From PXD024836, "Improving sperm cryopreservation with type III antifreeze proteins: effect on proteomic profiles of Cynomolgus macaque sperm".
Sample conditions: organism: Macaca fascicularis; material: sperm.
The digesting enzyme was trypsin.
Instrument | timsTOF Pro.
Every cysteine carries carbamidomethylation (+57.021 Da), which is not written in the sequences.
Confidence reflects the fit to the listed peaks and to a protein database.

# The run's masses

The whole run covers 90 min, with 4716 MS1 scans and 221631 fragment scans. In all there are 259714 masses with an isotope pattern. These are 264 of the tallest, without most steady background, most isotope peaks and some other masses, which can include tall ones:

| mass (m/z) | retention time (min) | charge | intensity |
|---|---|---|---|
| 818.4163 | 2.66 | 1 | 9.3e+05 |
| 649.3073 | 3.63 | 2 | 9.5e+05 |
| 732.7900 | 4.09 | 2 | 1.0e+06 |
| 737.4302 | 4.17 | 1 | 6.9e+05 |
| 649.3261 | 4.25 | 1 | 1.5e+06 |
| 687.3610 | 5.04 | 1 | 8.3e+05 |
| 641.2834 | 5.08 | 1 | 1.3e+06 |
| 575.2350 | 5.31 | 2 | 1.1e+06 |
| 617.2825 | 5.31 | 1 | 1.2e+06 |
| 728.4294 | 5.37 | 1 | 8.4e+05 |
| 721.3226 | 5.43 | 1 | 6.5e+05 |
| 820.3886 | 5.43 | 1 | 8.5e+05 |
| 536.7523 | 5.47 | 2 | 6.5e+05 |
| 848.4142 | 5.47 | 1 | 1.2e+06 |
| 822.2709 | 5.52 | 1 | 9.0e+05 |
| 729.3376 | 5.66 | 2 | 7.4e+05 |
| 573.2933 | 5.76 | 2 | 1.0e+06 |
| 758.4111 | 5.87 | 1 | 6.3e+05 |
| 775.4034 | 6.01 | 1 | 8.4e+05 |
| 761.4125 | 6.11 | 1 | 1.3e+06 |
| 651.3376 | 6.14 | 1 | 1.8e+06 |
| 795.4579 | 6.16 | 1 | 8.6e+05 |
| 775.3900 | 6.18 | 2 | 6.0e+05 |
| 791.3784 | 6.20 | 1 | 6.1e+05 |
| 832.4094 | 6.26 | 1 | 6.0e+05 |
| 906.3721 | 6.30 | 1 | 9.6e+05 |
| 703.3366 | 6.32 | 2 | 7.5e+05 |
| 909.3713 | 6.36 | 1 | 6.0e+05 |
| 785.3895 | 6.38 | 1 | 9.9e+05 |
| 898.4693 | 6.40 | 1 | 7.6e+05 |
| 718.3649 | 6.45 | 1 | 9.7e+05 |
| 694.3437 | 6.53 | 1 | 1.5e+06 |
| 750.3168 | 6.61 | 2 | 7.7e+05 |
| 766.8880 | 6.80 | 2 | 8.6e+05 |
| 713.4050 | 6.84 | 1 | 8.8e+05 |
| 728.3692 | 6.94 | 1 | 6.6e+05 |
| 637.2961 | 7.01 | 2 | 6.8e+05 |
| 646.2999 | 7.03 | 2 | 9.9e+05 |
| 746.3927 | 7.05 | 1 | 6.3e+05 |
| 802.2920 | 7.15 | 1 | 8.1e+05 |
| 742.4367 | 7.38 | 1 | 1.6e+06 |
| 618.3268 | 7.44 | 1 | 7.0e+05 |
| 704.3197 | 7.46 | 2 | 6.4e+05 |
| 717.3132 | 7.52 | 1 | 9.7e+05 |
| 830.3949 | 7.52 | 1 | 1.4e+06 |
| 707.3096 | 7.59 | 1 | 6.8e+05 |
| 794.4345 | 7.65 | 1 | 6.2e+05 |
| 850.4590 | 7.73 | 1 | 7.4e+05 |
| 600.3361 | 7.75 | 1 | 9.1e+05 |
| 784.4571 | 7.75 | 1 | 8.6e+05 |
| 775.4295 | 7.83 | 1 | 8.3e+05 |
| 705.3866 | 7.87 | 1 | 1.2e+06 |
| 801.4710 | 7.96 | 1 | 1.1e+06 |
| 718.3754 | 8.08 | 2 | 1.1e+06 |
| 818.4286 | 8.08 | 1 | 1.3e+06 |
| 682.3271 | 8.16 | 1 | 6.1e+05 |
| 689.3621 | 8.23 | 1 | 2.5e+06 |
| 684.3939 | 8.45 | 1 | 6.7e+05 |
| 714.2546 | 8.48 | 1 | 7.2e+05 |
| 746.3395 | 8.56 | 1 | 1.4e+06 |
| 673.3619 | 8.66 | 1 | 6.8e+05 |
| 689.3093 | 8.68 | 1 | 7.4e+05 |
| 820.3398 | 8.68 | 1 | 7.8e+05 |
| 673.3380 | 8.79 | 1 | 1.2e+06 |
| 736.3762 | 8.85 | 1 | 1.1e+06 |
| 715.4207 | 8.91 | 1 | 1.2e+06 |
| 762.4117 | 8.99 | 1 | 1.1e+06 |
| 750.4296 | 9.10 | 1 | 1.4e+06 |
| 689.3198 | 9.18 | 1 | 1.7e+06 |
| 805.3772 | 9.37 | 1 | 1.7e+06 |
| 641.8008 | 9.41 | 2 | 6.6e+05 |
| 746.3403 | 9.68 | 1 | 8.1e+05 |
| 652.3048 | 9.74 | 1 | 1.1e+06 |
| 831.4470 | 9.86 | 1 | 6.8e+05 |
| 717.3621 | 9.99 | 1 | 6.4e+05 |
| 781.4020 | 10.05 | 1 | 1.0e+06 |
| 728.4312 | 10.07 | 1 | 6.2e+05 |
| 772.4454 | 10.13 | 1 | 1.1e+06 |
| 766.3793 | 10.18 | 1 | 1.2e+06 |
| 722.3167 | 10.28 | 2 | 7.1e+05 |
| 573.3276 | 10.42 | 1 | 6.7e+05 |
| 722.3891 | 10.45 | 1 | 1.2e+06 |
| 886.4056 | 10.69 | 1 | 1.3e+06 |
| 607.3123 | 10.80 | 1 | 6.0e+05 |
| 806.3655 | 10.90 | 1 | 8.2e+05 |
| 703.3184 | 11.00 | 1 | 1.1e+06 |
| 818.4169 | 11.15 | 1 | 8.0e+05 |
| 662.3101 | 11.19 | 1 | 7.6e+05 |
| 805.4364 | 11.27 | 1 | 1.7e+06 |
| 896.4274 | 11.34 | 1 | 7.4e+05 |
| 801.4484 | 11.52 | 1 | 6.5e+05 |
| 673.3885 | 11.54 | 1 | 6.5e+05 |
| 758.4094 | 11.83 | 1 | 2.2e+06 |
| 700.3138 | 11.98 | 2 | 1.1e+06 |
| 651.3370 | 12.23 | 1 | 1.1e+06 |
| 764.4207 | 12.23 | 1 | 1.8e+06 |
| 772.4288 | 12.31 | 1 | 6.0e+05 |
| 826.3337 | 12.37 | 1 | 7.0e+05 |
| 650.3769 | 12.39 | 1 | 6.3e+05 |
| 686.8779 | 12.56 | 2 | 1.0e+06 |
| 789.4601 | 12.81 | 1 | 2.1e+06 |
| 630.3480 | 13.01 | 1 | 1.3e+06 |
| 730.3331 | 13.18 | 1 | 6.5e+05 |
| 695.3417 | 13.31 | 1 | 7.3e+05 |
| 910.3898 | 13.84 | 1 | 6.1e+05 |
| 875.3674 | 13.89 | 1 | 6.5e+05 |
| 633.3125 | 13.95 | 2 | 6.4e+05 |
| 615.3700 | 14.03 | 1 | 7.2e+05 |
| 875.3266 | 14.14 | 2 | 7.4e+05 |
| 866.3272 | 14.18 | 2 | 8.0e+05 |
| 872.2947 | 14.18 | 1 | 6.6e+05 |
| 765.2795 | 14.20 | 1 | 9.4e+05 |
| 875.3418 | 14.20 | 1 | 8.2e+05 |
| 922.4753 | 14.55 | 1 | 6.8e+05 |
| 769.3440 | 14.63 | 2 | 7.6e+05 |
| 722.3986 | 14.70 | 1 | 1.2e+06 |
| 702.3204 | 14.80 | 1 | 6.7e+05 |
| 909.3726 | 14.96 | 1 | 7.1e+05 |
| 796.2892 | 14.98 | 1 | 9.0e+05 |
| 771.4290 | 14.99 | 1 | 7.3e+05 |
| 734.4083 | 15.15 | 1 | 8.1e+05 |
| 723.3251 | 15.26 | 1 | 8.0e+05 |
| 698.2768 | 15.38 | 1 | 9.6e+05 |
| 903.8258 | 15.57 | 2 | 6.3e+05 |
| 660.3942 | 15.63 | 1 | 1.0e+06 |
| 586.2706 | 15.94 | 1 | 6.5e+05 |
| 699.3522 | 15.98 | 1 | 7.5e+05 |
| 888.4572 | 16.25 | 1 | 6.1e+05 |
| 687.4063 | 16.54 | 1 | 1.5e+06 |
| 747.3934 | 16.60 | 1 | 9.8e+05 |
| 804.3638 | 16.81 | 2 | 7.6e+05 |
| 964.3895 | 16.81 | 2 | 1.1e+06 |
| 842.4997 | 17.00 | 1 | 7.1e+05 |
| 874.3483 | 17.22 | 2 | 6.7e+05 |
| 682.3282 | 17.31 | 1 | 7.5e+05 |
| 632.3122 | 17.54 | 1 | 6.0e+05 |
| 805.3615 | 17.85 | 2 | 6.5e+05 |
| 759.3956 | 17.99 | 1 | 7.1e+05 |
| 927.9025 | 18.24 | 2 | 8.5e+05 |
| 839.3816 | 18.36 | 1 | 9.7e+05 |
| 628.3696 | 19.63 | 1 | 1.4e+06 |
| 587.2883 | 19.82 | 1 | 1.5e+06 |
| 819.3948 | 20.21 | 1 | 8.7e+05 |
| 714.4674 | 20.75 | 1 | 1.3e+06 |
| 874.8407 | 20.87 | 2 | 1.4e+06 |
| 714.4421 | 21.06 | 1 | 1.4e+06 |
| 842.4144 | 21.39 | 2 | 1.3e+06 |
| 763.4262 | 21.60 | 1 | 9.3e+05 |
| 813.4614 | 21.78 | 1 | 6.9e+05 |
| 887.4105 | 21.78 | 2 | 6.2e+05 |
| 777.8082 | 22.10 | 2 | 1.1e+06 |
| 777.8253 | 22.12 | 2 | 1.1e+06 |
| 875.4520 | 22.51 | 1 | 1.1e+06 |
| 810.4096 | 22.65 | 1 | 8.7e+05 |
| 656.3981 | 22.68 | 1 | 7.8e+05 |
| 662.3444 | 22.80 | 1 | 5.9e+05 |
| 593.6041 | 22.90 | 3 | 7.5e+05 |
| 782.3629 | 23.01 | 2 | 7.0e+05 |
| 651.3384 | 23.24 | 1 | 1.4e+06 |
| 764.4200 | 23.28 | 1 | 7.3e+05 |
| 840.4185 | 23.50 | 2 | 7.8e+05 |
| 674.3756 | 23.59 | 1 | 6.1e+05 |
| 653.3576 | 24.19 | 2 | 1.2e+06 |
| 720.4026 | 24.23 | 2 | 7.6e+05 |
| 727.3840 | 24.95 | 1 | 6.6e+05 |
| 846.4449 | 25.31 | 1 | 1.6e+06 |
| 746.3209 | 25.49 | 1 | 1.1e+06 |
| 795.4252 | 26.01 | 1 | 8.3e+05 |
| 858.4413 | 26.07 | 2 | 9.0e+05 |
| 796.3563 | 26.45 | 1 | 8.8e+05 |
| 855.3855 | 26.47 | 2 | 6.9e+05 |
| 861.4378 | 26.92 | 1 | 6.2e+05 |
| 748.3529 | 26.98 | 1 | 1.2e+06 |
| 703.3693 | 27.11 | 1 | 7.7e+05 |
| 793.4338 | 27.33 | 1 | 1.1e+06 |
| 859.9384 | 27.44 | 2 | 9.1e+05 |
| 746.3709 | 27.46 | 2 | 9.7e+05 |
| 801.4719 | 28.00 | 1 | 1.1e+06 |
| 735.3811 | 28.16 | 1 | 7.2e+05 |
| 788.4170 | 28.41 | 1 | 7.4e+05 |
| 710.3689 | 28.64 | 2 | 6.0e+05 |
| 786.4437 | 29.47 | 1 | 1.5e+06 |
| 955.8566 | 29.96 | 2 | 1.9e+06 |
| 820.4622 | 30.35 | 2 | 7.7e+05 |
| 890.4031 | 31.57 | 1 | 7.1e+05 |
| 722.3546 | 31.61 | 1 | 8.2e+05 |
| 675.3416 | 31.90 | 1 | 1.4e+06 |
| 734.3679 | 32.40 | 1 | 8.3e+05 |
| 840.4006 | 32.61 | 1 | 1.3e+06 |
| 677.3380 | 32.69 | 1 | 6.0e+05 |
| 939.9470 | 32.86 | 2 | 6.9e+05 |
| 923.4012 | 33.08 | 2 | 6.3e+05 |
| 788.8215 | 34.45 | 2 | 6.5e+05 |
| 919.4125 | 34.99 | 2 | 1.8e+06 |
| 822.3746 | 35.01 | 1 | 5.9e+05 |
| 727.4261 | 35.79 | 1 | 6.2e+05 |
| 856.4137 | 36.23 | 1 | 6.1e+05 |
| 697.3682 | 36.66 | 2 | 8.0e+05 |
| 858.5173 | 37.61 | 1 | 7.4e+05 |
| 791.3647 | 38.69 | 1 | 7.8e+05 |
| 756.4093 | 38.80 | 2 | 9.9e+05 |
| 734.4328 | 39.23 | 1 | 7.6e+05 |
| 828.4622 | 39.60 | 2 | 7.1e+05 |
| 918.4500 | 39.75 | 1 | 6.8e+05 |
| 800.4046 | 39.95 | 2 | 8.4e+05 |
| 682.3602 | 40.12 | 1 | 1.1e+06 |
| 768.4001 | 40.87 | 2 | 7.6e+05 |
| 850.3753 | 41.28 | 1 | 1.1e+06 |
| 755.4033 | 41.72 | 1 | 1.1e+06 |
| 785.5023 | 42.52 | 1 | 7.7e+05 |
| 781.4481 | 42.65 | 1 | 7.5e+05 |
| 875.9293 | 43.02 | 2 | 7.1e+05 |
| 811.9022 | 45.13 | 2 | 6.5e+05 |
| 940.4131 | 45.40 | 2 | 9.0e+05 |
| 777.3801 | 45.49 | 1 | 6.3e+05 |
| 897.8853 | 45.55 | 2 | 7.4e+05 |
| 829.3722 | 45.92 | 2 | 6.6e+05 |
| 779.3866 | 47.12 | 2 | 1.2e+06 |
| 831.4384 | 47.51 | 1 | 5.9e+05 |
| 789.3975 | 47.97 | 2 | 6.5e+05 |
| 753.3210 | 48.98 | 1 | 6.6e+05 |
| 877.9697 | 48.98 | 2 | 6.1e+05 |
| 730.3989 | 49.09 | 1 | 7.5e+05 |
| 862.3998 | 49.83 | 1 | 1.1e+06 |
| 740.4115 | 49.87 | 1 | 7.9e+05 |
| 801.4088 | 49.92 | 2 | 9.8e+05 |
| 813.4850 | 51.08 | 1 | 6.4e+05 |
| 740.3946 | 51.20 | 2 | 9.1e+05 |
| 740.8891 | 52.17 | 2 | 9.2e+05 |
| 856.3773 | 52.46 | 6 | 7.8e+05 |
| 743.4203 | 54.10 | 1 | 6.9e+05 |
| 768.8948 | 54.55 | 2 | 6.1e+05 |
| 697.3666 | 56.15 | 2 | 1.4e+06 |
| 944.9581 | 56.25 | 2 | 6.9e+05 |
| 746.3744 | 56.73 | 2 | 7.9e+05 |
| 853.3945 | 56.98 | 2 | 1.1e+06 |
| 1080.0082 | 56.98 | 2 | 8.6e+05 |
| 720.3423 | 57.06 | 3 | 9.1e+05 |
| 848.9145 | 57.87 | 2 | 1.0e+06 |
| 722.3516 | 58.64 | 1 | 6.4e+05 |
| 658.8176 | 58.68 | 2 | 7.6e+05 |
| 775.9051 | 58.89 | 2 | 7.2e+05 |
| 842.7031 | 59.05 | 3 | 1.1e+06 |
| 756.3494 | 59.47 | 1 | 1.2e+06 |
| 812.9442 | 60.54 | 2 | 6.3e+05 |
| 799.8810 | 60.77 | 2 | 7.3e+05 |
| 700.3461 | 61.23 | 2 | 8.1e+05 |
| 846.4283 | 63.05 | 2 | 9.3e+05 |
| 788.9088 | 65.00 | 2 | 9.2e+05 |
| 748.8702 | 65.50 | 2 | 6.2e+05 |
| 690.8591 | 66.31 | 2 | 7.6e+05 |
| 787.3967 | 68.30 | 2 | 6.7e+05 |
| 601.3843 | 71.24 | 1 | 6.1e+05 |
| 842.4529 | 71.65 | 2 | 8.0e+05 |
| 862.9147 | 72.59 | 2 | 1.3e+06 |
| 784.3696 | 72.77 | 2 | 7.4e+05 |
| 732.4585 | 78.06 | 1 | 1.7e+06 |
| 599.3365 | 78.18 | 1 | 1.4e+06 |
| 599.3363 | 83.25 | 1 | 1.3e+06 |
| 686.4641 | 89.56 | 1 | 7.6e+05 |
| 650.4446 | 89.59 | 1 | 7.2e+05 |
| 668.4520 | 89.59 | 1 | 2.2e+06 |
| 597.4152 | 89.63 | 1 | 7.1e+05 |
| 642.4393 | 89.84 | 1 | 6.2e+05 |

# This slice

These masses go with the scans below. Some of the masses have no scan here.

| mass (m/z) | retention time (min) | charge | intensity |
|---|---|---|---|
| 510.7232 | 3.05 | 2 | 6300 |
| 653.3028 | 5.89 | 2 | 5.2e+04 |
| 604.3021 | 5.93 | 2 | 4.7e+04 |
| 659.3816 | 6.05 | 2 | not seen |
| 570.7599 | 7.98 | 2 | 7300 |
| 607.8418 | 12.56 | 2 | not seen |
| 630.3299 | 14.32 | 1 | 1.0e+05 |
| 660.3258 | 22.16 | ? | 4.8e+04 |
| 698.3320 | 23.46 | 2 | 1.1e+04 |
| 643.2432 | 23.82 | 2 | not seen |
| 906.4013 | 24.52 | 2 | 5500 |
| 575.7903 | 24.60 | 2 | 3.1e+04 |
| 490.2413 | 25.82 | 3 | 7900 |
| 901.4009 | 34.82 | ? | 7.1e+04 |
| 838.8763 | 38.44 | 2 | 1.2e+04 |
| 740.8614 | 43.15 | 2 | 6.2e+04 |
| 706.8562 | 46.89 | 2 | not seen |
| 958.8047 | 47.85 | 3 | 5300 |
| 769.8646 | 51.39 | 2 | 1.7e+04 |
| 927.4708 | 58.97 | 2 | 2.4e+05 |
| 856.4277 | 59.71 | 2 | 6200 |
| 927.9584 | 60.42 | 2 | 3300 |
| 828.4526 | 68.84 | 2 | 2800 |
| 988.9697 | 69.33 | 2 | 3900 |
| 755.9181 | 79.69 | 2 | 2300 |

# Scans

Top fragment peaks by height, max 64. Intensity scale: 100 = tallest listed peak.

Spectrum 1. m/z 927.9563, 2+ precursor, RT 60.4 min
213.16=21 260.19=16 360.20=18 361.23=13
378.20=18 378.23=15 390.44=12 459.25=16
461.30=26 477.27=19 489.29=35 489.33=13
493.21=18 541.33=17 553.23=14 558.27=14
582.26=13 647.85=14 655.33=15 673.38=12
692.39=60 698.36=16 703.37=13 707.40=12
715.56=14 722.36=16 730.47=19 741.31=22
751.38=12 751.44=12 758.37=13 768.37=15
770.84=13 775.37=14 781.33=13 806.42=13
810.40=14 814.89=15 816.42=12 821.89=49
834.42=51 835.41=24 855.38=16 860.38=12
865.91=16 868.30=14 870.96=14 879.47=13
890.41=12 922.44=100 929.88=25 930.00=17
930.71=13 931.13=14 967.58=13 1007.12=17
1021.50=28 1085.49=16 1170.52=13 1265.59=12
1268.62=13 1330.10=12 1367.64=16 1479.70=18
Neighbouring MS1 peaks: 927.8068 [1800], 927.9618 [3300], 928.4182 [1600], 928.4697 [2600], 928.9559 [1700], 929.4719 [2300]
Sequence: VLYLTDEVN[Deamidated]DPSFTIK (55%)
Assignments:
- b(2), 213.16
- y(2), 260.19
- a(4), 461.30
- b(4), 489.29
- y(6), 692.39
- a(7), 806.42
- b(7)-H2O, 816.42
- y(14)^2+, 821.89
- b(7), 834.42
- y(8), 922.44
- y(9), 1021.50
- y(11), 1265.59
- y(13), 1479.70

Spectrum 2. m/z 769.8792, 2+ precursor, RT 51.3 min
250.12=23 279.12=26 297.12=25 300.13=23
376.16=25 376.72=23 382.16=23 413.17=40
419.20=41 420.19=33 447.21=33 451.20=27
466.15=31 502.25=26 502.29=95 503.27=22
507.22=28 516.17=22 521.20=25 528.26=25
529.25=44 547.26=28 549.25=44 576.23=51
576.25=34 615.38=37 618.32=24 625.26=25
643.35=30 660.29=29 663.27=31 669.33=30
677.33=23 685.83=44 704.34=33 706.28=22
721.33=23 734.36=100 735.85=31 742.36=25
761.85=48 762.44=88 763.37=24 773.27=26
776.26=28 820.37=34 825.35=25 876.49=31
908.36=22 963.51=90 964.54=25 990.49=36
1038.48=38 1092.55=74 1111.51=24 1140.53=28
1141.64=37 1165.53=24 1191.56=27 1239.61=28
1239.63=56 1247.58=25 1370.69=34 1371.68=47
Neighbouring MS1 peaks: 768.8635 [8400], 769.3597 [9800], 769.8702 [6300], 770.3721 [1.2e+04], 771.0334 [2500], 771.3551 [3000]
Sequence: APMFESNFIQINK (99%)
Assignments:
- b(3), 300.13
- int PMF, 376.16
- b(4), 447.21
- y(4), 502.29
- b(5), 576.25
- y(5), 615.38
- b(6), 663.27
- y(11)-NH3^2+, 677.33
- y(11)^2+, 685.83
- y(12)^2+, 734.36
- y(6), 762.44
- y(7), 876.49
- y(8), 963.51
- y(9), 1092.55
- b(10), 1165.53
- y(10), 1239.63
- y(11), 1370.69

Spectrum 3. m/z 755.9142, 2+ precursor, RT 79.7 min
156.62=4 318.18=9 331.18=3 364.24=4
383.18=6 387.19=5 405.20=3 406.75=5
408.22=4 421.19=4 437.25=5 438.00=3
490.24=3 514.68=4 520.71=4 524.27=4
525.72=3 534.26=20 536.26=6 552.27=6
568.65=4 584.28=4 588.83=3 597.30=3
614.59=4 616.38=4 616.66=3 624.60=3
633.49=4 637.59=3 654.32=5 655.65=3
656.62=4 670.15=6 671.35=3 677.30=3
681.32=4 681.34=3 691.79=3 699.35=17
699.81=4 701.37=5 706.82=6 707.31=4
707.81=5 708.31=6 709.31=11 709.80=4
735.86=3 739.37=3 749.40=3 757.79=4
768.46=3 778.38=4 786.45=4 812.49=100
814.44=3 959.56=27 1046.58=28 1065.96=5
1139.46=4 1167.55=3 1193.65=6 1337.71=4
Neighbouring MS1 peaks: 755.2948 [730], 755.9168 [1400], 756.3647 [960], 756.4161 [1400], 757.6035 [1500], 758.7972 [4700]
Sequence: LGFFSFPVTQVLR (85%)
Assignments:
- b(3), 318.18
- y(7)^2+, 406.75
- b(5)-H2O, 534.26
- b(5), 552.27
- y(10)-NH3^2+, 588.83
- y(5), 616.38
- a(6), 671.35
- b(6)-H2O, 681.34
- b(6), 699.35
- b(7)-H2O, 778.38
- y(7), 812.49
- y(8), 959.56
- y(9), 1046.58
- y(10), 1193.65

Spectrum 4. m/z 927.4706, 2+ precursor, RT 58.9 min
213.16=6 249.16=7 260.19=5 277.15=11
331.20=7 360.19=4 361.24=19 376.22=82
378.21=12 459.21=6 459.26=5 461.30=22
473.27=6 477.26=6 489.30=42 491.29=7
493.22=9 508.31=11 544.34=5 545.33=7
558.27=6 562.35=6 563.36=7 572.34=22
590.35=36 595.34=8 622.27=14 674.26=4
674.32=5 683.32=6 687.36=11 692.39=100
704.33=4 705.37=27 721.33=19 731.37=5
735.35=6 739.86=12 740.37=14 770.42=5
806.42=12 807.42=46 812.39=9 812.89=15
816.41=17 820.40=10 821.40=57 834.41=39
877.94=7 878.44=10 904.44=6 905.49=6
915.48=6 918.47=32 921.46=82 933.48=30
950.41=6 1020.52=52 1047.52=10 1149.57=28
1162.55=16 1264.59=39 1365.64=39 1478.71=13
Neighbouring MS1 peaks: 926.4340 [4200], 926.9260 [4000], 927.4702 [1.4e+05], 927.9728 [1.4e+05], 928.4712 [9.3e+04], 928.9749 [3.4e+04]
Sequence: VLYLTDEVNDPSFTIK (99%)
Assignments:
- b(2), 213.16
- int LY-CO, 249.16
- y(2), 260.19
- int LY, 277.15
- y(3), 361.24
- b(3), 376.22
- int LTDE, 459.21
- a(4), 461.30
- b(4), 489.30
- int YLTD, 493.22
- y(4), 508.31
- a(5), 562.35
- b(5)-H2O, 572.34
- b(5), 590.35
- y(5), 595.34
- y(12)-H2O^2+, 674.32
- y(12)^2+, 683.32
- b(6)-H2O, 687.36
- y(6), 692.39
- b(6), 705.37
- y(13)^2+, 739.86
- y(13)^2+ 13C, 740.37
- a(7), 806.42
- y(7), 807.42
- y(14)-H2O^2+, 812.39
- y(14)-H2O^2+ 13C, 812.89
- b(7)-H2O, 816.41
- y(14)^2+, 821.40
- b(7), 834.41
- y(15)^2+, 877.94
- y(15)^2+ 13C, 878.44
- y(8)-NH3, 904.44
- a(8), 905.49
- b(8)-H2O, 915.48
- parent-H2O^2+, 918.47
- y(8), 921.46
- b(8), 933.48
- y(9), 1020.52
- b(9), 1047.52
- y(10), 1149.57
- b(10), 1162.55
- y(11), 1264.59
- y(12), 1365.64
- y(13), 1478.71

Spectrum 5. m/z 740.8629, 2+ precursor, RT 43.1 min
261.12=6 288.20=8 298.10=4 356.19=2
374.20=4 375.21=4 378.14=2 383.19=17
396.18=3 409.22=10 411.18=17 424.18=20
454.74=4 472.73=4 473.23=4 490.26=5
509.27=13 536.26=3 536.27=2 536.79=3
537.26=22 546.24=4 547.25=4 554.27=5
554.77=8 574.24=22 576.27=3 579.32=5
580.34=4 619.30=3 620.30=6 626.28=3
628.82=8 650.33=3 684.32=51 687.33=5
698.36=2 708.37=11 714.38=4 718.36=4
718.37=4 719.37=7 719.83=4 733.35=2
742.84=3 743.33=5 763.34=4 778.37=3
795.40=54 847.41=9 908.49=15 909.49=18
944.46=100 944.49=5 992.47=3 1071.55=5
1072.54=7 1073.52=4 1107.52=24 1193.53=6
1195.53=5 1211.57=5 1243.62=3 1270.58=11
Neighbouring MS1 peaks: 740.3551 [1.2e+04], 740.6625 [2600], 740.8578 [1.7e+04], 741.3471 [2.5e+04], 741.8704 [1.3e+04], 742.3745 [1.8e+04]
Sequence: IPYYPEVESDLR (99%)
Assignments:
- int PY, 261.12
- y(2), 288.20
- b(3)-H2O, 356.19
- b(3), 374.20
- int PYY, 424.18
- y(8)^2+, 472.73
- y(4)-NH3, 473.23
- y(4), 490.26
- a(4), 509.27
- b(4), 537.26
- y(9)^2+, 554.27
- y(5), 619.30
- y(11)^2+, 684.32
- y(6), 718.37
- y(7), 847.41
- y(8), 944.46
- y(9), 1107.52
- b(10), 1193.53
- y(10), 1270.58

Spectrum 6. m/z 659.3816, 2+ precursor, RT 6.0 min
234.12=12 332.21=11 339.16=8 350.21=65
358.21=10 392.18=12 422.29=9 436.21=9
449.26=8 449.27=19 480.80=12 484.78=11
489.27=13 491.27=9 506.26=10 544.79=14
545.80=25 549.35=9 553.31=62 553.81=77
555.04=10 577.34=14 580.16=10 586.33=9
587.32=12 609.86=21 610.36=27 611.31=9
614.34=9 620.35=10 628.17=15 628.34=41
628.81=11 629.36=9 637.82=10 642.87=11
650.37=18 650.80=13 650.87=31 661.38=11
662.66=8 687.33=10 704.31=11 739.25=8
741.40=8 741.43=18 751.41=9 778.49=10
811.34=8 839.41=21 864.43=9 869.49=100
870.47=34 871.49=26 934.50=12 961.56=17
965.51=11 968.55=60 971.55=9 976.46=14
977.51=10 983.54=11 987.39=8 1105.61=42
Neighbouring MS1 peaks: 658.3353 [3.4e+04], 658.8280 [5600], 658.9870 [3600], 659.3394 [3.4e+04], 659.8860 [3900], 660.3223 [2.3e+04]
Sequence: VLHVQLNRPNK (99%)
Assignments:
- b(3)-H2O, 332.21
- b(3), 350.21
- y(3), 358.21
- b(4), 449.27
- y(8)^2+, 484.78
- y(9)-NH3^2+, 544.79
- y(9)^2+, 553.31
- y(9)^2+ 13C, 553.81
- b(5), 577.34
- b(10)^2+, 586.33
- y(10)^2+, 609.86
- y(10)^2+ 13C, 610.36
- y(5)-NH3, 611.31
- y(5), 628.34
- parent-H2O^2+, 650.37
- parent-NH3^2+, 650.87
- y(6), 741.43
- y(7), 869.49
- y(8), 968.55
- y(9), 1105.61

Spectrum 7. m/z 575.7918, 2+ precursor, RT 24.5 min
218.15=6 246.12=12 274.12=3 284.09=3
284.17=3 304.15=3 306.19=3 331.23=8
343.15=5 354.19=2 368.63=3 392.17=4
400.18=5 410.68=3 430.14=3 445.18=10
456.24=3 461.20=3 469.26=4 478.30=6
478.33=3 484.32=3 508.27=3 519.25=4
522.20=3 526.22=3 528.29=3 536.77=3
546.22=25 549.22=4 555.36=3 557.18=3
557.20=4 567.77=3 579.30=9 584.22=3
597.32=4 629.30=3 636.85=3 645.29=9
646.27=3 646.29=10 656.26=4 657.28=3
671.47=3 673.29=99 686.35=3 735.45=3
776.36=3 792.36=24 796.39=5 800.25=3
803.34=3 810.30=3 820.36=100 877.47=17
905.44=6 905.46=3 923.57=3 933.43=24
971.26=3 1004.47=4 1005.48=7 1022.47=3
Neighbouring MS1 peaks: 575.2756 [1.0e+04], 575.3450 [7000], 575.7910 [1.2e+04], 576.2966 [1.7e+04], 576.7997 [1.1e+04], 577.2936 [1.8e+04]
Sequence: unidentified

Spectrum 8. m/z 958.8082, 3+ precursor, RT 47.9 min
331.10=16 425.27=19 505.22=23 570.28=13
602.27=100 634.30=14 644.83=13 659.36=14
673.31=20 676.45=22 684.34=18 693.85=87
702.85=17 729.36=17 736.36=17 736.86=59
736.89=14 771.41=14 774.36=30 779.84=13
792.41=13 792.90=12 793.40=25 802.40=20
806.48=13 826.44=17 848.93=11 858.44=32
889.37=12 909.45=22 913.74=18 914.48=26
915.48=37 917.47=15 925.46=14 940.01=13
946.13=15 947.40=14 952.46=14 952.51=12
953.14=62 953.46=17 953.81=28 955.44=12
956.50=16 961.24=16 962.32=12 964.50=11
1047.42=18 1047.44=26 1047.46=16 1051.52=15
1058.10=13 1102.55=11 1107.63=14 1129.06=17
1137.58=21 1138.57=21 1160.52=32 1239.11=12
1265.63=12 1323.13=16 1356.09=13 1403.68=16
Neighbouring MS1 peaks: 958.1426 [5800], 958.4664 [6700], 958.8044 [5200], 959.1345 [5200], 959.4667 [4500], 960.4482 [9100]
Sequence: LLRPPVESYCSTPTLLTGDTAPEDNK (90%)
Assignments:
- int PTLL, 425.27
- y(4), 505.22
- y(5), 602.27
- y(6), 673.31
- b(6), 676.45
- b(12)-NH3^2+, 693.85
- y(14)^2+, 736.36
- y(7), 774.36
- b(14)-H2O^2+, 792.41
- b(14)-NH3^2+, 792.90
- b(15)-H2O^2+, 848.93
- y(8), 889.37
- b(16)^2+, 914.48
- parent-NH3^3+, 953.14
- b(17)-NH3^2+, 956.50
- y(10), 1047.46
- y(11), 1160.52
- b(12), 1403.68

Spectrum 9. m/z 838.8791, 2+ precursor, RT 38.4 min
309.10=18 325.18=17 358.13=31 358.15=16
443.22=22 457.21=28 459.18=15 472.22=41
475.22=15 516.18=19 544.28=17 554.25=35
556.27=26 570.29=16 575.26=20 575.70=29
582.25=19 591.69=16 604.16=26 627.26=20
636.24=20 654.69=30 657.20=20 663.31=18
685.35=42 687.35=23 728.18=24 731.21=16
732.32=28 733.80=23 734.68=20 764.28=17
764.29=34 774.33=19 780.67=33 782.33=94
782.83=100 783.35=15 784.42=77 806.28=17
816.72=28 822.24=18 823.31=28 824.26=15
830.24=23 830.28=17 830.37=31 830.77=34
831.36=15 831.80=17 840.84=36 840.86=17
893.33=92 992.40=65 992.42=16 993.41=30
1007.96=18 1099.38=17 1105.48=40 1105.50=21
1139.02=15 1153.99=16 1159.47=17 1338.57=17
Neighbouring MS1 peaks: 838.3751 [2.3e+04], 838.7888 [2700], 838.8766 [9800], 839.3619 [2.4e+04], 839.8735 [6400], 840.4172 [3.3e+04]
Sequence: LPMETLVEECGENR (90%)
Assignments:
- y(4)-H2O, 457.21
- int PMET, 459.18
- y(4), 475.22
- b(5)-H2O, 554.25
- b(6), 685.35
- y(12)^2+, 733.80
- y(6), 764.29
- y(13)^2+, 782.33
- y(13)^2+ 13C, 782.83
- b(7), 784.42
- parent-NH3^2+, 830.37
- y(7), 893.33
- y(8), 992.42
- y(9), 1105.50

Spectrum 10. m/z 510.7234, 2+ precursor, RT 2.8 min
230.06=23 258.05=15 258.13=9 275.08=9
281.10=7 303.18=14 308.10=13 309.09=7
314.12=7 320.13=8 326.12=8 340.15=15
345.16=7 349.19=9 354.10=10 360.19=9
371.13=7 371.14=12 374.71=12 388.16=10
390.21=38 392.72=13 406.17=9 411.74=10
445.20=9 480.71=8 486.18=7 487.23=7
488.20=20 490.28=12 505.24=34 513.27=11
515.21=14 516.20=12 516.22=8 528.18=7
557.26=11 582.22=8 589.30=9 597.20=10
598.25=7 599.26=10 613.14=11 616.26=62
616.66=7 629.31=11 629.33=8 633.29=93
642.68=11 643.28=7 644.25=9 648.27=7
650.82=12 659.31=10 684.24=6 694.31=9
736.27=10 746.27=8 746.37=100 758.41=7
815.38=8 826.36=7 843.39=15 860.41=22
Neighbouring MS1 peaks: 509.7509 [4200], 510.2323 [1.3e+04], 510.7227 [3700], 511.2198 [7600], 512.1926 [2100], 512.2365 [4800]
Sequence: CNLQDSQR (99%)
Assignments:
- b(2)-NH3, 258.05
- b(2), 275.08
- y(2), 303.18
- b(3)-NH3, 371.13
- b(3), 388.16
- y(3), 390.21
- y(4)-NH3, 488.20
- y(4), 505.24
- b(4), 516.22
- y(5)-NH3, 616.26
- y(5), 633.29
- y(6), 746.37
- y(7)-NH3, 843.39
- y(7), 860.41

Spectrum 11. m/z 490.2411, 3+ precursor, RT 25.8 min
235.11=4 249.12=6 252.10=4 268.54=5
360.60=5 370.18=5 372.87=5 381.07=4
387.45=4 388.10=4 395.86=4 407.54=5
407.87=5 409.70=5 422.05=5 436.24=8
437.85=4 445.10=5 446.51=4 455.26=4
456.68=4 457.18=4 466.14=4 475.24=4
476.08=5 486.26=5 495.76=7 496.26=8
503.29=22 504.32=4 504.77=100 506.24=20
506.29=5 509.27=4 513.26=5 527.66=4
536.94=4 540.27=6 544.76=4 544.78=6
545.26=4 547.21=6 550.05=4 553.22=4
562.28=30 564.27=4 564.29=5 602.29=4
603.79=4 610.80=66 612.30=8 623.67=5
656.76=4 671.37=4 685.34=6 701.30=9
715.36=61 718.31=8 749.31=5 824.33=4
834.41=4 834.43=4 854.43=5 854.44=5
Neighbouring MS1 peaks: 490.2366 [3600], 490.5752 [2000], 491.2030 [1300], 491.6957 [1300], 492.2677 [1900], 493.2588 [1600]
Sequence: TFPDHRPDQISR (99%)
Assignments:
- b(2), 249.12
- y(7)^2+, 436.24
- y(4)-NH3, 486.26
- y(8)-H2O^2+, 495.76
- y(8)-NH3^2+, 496.26
- y(4), 503.29
- y(8)^2+, 504.77
- int PDHR, 506.24
- y(9)^2+, 562.28
- y(10)-NH3^2+, 602.29
- y(10)^2+, 610.80
- y(6), 715.36
- int PDHRPD, 718.31
- y(7)-NH3, 854.44

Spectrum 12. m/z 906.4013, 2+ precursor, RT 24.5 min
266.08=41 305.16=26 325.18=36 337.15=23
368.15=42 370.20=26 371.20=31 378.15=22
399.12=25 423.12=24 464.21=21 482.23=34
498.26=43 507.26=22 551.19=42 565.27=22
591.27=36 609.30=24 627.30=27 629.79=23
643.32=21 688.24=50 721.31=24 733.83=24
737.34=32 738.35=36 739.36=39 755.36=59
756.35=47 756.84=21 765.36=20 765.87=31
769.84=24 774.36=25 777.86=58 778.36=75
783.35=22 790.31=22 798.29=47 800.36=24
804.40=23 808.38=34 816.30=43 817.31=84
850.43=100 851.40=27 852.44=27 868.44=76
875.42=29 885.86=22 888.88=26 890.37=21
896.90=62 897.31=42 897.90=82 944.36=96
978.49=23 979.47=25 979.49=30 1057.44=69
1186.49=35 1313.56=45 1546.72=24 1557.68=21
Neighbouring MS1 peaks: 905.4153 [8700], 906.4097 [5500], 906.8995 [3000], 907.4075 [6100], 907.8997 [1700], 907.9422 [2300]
Sequence: EQLQQQLQQHGPMSC (99%)
Assignments:
- y(2), 266.08
- int QLQQ, 498.26
- int LQQH, 507.26
- y(5), 551.19
- b(5)-H2O, 609.30
- b(5), 627.30
- y(6), 688.24
- y(12)^2+, 721.31
- b(6)-H2O, 737.34
- b(6), 755.36
- b(13)-NH3^2+, 765.36
- b(13)-NH3^2+ 13C, 765.87
- y(13)^2+, 777.86
- y(13)^2+ 13C, 778.36
- y(7)-H2O, 798.29
- b(14)-H2O^2+, 808.38
- y(7), 816.30
- b(7)-H2O, 850.43
- b(7), 868.44
- parent-NH3^2+, 897.90
- y(8), 944.36
- b(8)-H2O, 978.49
- b(8)-NH3, 979.47
- y(9), 1057.44
- y(11), 1313.56
- b(13), 1546.72

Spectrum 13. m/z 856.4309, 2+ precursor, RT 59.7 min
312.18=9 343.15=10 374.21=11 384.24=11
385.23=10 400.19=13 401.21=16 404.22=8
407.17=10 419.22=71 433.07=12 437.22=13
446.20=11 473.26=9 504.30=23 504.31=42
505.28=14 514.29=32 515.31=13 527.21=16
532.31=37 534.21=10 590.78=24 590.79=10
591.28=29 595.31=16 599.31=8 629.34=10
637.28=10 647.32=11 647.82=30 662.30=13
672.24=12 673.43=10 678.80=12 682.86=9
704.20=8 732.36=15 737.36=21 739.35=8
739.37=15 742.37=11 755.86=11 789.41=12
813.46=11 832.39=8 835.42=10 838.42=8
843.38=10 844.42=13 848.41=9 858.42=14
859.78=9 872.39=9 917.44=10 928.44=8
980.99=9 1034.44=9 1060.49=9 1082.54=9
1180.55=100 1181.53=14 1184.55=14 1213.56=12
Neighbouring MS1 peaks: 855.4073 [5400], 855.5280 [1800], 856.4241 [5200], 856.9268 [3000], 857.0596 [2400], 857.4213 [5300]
Sequence: FTLGLPTGSTPLGCYK (70%)
Assignments:
- b(4)-H2O, 401.21
- b(4), 419.22
- a(5), 504.31
- b(5)-H2O, 514.29
- y(4), 527.21
- b(5), 532.31
- y(11)^2+, 590.79
- y(12)^2+, 647.32
- y(6), 737.36
- y(7), 838.42
- y(11), 1180.55

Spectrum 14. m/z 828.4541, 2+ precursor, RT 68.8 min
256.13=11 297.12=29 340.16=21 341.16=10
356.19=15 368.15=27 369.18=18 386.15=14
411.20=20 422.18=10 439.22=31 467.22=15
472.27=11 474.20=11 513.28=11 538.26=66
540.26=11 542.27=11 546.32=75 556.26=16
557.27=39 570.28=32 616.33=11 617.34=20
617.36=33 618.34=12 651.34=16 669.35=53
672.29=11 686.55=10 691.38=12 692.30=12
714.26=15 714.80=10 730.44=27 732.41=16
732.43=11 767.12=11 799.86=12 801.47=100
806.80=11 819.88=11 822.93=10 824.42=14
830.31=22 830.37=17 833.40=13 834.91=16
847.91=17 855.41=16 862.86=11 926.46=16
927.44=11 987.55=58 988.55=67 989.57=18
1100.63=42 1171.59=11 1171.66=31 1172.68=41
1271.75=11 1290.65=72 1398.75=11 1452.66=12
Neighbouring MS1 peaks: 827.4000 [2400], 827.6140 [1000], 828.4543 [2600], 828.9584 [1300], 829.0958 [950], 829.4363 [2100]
Sequence: EQGAVALWALAGQTLK (90%)
Assignments:
- b(3)-H2O, 297.12
- int QGAV, 356.19
- b(4)-H2O, 368.15
- b(5)-H2O, 467.22
- y(4)-NH3, 472.27
- b(6)-H2O, 538.26
- y(5), 546.32
- b(6), 556.26
- y(6), 617.36
- b(7)-H2O, 651.34
- b(7), 669.35
- y(14)-NH3^2+, 691.38
- y(7), 730.44
- y(8), 801.47
- b(8), 855.41
- b(9), 926.46
- y(9), 987.55
- y(9) 13C, 988.55
- y(10), 1100.63
- y(11), 1171.66

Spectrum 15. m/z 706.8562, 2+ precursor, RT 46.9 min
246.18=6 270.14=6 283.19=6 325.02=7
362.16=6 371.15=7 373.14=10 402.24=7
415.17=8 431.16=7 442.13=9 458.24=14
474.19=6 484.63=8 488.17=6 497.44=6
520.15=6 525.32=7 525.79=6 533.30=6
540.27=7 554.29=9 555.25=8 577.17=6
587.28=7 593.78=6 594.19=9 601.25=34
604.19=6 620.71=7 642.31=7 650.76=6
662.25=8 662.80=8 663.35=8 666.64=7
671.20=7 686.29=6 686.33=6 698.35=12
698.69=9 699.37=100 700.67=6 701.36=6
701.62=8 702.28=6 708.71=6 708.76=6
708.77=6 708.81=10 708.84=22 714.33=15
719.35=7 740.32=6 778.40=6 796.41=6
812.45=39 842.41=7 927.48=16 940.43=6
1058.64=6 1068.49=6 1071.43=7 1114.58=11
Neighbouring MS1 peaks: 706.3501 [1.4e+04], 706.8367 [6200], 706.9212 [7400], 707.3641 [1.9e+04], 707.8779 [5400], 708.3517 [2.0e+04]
Sequence: LGEWDLPEAVQR (90%)
Assignments:
- int GEW, 373.14
- y(3), 402.24
- b(5), 601.25
- parent-NH3^2+, 698.35
- y(6), 699.37
- b(6), 714.33
- y(7), 812.45
- y(8), 927.48
- b(8), 940.43

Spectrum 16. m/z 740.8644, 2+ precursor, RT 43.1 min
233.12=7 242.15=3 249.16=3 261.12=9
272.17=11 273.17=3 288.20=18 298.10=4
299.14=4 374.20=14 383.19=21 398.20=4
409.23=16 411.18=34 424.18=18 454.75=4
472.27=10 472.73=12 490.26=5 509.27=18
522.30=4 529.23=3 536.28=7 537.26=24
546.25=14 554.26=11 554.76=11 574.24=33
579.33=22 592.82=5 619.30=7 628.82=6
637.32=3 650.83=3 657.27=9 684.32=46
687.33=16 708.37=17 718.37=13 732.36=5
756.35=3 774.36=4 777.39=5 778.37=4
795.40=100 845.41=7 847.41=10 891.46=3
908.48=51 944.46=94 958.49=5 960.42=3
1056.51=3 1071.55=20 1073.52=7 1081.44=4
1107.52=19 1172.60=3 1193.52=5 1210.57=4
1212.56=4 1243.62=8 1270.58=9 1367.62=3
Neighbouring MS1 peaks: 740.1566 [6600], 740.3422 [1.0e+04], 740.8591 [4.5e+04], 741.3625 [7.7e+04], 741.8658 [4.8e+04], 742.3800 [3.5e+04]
The same precursor as scan 5 and at about the same time. The peaks in common include scan 5's y(6), y(7), y(8), y(8)^2+, y(9), y(9)^2+, y(10) and y(11)^2+.
Sequence: IPYYPEVESDLR (99%)
Assignments:
- y(2), 288.20
- b(3), 374.20
- int PYY, 424.18
- y(8)^2+, 472.73
- y(4), 490.26
- a(4), 509.27
- b(4), 537.26
- y(9)^2+, 554.26
- y(9)^2+ 13C, 554.76
- y(5), 619.30
- int PEVESD, 657.27
- y(11)^2+, 684.32
- y(6), 718.37
- y(7), 847.41
- y(8), 944.46
- y(9), 1107.52
- b(10), 1193.52
- y(10), 1270.58
- y(11), 1367.62

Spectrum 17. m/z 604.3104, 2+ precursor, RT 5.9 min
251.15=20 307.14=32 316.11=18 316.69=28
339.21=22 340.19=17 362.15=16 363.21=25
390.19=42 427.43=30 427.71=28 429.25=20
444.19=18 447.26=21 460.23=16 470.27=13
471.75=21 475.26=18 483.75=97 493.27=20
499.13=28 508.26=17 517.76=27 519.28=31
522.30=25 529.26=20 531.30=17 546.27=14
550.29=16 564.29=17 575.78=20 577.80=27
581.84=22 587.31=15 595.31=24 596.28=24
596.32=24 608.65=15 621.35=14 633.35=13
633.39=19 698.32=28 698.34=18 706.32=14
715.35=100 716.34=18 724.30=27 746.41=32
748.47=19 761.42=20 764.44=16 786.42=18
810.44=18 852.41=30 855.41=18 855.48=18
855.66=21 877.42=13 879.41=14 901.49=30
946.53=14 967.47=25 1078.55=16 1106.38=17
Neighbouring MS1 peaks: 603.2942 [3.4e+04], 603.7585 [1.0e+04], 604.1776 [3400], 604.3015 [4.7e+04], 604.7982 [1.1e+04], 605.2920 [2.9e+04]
Sequence: ELIHGTIHCK (99%)
Assignments:
- y(2), 307.14
- b(4)-H2O, 475.26
- b(4), 493.27
- a(5), 522.30
- b(5), 550.29
- parent-H2O^2+, 595.31
- b(6)-H2O, 633.35
- y(6)-NH3, 698.32
- y(6), 715.35
- b(7)-H2O, 746.41
- b(7), 764.44
- y(7), 852.41
- b(8), 901.49

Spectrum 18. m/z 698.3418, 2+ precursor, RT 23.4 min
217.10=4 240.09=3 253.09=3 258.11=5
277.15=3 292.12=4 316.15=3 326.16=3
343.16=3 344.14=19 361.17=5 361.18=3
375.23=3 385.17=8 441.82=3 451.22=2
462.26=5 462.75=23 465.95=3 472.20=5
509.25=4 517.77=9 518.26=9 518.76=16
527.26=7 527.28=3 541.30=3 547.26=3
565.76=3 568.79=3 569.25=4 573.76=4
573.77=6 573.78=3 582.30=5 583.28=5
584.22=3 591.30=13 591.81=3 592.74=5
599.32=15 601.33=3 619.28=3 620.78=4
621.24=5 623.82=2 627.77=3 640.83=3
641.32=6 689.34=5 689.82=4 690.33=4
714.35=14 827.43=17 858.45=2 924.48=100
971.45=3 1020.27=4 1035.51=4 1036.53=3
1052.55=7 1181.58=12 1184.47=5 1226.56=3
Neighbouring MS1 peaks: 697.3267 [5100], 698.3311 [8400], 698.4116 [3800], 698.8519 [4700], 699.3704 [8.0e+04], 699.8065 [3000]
Sequence: DVEQPLDHSSLR (99%)
Assignments:
- int EQ-H2O, 240.09
- int DH, 253.09
- int EQ, 258.11
- a(3), 316.15
- b(3), 344.14
- y(3), 375.23
- y(4), 462.26
- y(8)^2+, 462.75
- b(4), 472.20
- y(9)-H2O^2+, 517.77
- y(9)-NH3^2+, 518.26
- b(5), 569.25
- y(5)-NH3, 582.30
- y(10)^2+, 591.30
- y(5), 599.32
- y(11)^2+, 640.83
- parent-H2O^2+, 689.34
- parent-NH3^2+, 689.82
- parent-NH3^2+ 13C, 690.33
- y(6), 714.35
- y(7), 827.43
- y(8), 924.48
- y(9)-NH3, 1035.51
- y(9), 1052.55
- y(10), 1181.58

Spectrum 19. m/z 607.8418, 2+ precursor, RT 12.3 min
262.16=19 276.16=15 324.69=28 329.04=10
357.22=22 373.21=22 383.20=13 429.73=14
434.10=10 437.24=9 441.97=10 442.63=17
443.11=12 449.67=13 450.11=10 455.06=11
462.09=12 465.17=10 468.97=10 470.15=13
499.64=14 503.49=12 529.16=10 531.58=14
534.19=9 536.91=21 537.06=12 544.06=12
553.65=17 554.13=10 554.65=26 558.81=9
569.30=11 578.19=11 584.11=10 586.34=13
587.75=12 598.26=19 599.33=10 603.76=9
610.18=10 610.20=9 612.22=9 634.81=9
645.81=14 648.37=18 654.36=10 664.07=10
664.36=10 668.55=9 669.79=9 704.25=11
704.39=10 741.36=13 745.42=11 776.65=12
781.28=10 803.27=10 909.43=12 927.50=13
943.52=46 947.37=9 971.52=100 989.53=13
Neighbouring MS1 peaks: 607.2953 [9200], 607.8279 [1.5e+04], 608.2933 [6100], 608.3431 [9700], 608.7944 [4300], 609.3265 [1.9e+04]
Sequence: VTRPPPPPEPK (95%)
Assignments:
- b(5)^2+, 276.16
- b(6)^2+, 324.69
- b(3), 357.22
- y(3), 373.21
- y(8)^2+, 429.73
- b(4)-NH3, 437.24
- parent-NH3^2+, 599.33
- b(6), 648.37
- y(6), 664.36
- b(7), 745.42
- a(9), 943.52
- b(9), 971.52

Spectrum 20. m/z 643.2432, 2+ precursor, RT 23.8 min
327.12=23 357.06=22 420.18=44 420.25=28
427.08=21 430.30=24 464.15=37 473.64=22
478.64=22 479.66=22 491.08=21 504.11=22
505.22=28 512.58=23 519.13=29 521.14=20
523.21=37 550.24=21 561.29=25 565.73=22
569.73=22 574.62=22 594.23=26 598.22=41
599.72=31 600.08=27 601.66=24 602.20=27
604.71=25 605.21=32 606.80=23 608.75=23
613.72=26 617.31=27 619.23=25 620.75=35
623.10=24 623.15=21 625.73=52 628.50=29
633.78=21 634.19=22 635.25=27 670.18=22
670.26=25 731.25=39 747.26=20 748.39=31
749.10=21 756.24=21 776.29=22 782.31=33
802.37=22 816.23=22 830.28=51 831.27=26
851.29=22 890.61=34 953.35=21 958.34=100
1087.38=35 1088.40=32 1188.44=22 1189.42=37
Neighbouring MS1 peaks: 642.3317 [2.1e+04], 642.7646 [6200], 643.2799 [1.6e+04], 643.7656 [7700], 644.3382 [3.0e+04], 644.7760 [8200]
Sequence: PTEQCDCGYR (99%)
Assignments:
- y(5)-NH3^2+, 327.12
- b(5)-H2O, 598.22
- y(5), 670.26
- b(6), 731.25
- y(6), 830.28
- y(7), 958.34
- y(8), 1087.38
- y(9), 1188.44

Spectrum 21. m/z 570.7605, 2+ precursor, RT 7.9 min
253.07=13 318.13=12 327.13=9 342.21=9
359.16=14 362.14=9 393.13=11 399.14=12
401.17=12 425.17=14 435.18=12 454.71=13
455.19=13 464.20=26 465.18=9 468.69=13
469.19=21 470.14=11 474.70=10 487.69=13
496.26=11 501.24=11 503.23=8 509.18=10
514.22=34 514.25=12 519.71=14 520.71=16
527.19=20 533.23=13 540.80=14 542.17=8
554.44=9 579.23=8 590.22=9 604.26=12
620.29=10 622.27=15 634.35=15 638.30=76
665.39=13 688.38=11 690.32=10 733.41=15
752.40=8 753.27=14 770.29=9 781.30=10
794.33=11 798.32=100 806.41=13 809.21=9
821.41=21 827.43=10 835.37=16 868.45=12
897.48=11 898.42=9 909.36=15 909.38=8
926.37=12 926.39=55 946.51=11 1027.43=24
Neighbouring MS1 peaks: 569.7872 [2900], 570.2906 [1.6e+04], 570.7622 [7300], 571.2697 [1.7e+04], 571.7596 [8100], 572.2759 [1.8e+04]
Sequence: LTQCHYYR (99%)
Assignments:
- y(6)-NH3^2+, 455.19
- b(7)-H2O^2+, 474.70
- y(3), 501.24
- b(4), 503.23
- y(7)^2+, 514.22
- y(4)-H2O, 620.29
- b(5)-H2O, 622.27
- y(4), 638.30
- y(5)-NH3, 781.30
- y(5), 798.32
- y(6)-NH3, 909.36
- y(6), 926.39
- y(7), 1027.43

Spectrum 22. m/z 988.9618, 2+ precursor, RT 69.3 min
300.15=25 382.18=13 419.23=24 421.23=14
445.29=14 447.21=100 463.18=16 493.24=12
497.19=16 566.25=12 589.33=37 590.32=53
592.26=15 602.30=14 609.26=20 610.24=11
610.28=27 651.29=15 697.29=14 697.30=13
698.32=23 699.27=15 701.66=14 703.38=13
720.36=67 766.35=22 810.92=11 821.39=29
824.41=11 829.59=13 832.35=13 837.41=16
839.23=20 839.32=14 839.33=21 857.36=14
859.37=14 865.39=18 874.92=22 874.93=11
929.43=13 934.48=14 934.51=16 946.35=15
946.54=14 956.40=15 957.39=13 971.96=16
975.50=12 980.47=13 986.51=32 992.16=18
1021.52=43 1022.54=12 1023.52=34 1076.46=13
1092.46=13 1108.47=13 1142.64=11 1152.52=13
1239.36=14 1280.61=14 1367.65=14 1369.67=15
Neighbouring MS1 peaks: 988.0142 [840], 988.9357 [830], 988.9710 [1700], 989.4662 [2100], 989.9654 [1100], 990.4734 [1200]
Sequence: LDAFYSCVSTLMSNQLK (99%)
Assignments:
- b(3), 300.15
- a(4), 419.23
- b(4), 447.21
- y(5), 589.33
- b(5)-H2O, 592.26
- b(5), 610.28
- b(6), 697.30
- y(6), 720.36
- b(7)-H2O, 839.33
- b(7), 857.36
- y(15)^2+, 874.92
- y(8), 934.51
- b(8), 956.40
- parent-NH3^2+, 980.47
- y(9), 1021.52
- y(11), 1280.61
- y(12), 1367.65

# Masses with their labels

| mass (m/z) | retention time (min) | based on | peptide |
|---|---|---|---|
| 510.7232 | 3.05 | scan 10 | CNLQDSQR |
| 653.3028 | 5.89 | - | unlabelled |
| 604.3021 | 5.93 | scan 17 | ELIHGTIHCK |
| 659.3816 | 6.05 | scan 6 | VLHVQLNRPNK |
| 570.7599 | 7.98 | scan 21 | LTQCHYYR |
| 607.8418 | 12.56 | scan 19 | VTRPPPPPEPK |
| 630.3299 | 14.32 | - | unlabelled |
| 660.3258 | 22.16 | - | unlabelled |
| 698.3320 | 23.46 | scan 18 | DVEQPLDHSSLR |
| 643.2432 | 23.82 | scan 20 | PTEQCDCGYR |
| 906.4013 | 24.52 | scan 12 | EQLQQQLQQHGPMSC |
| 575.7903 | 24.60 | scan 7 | unlabelled |
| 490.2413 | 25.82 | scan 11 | TFPDHRPDQISR |
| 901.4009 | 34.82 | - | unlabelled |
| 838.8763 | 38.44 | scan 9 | LPMETLVEECGENR |
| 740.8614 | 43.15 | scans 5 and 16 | IPYYPEVESDLR |
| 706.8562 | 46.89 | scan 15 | LGEWDLPEAVQR |
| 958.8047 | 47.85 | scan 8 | LLRPPVESYCSTPTLLTGDTAPEDNK |
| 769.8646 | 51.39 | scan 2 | APMFESNFIQINK |
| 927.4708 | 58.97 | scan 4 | VLYLTDEVNDPSFTIK |
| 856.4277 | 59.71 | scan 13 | FTLGLPTGSTPLGCYK (uncertain) |
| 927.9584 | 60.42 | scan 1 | VLYLTDEVN[Deamidated]DPSFTIK (uncertain) |
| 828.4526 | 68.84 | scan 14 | EQGAVALWALAGQTLK |
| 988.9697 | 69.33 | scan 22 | LDAFYSCVSTLMSNQLK |
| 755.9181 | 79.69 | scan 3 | LGFFSFPVTQVLR |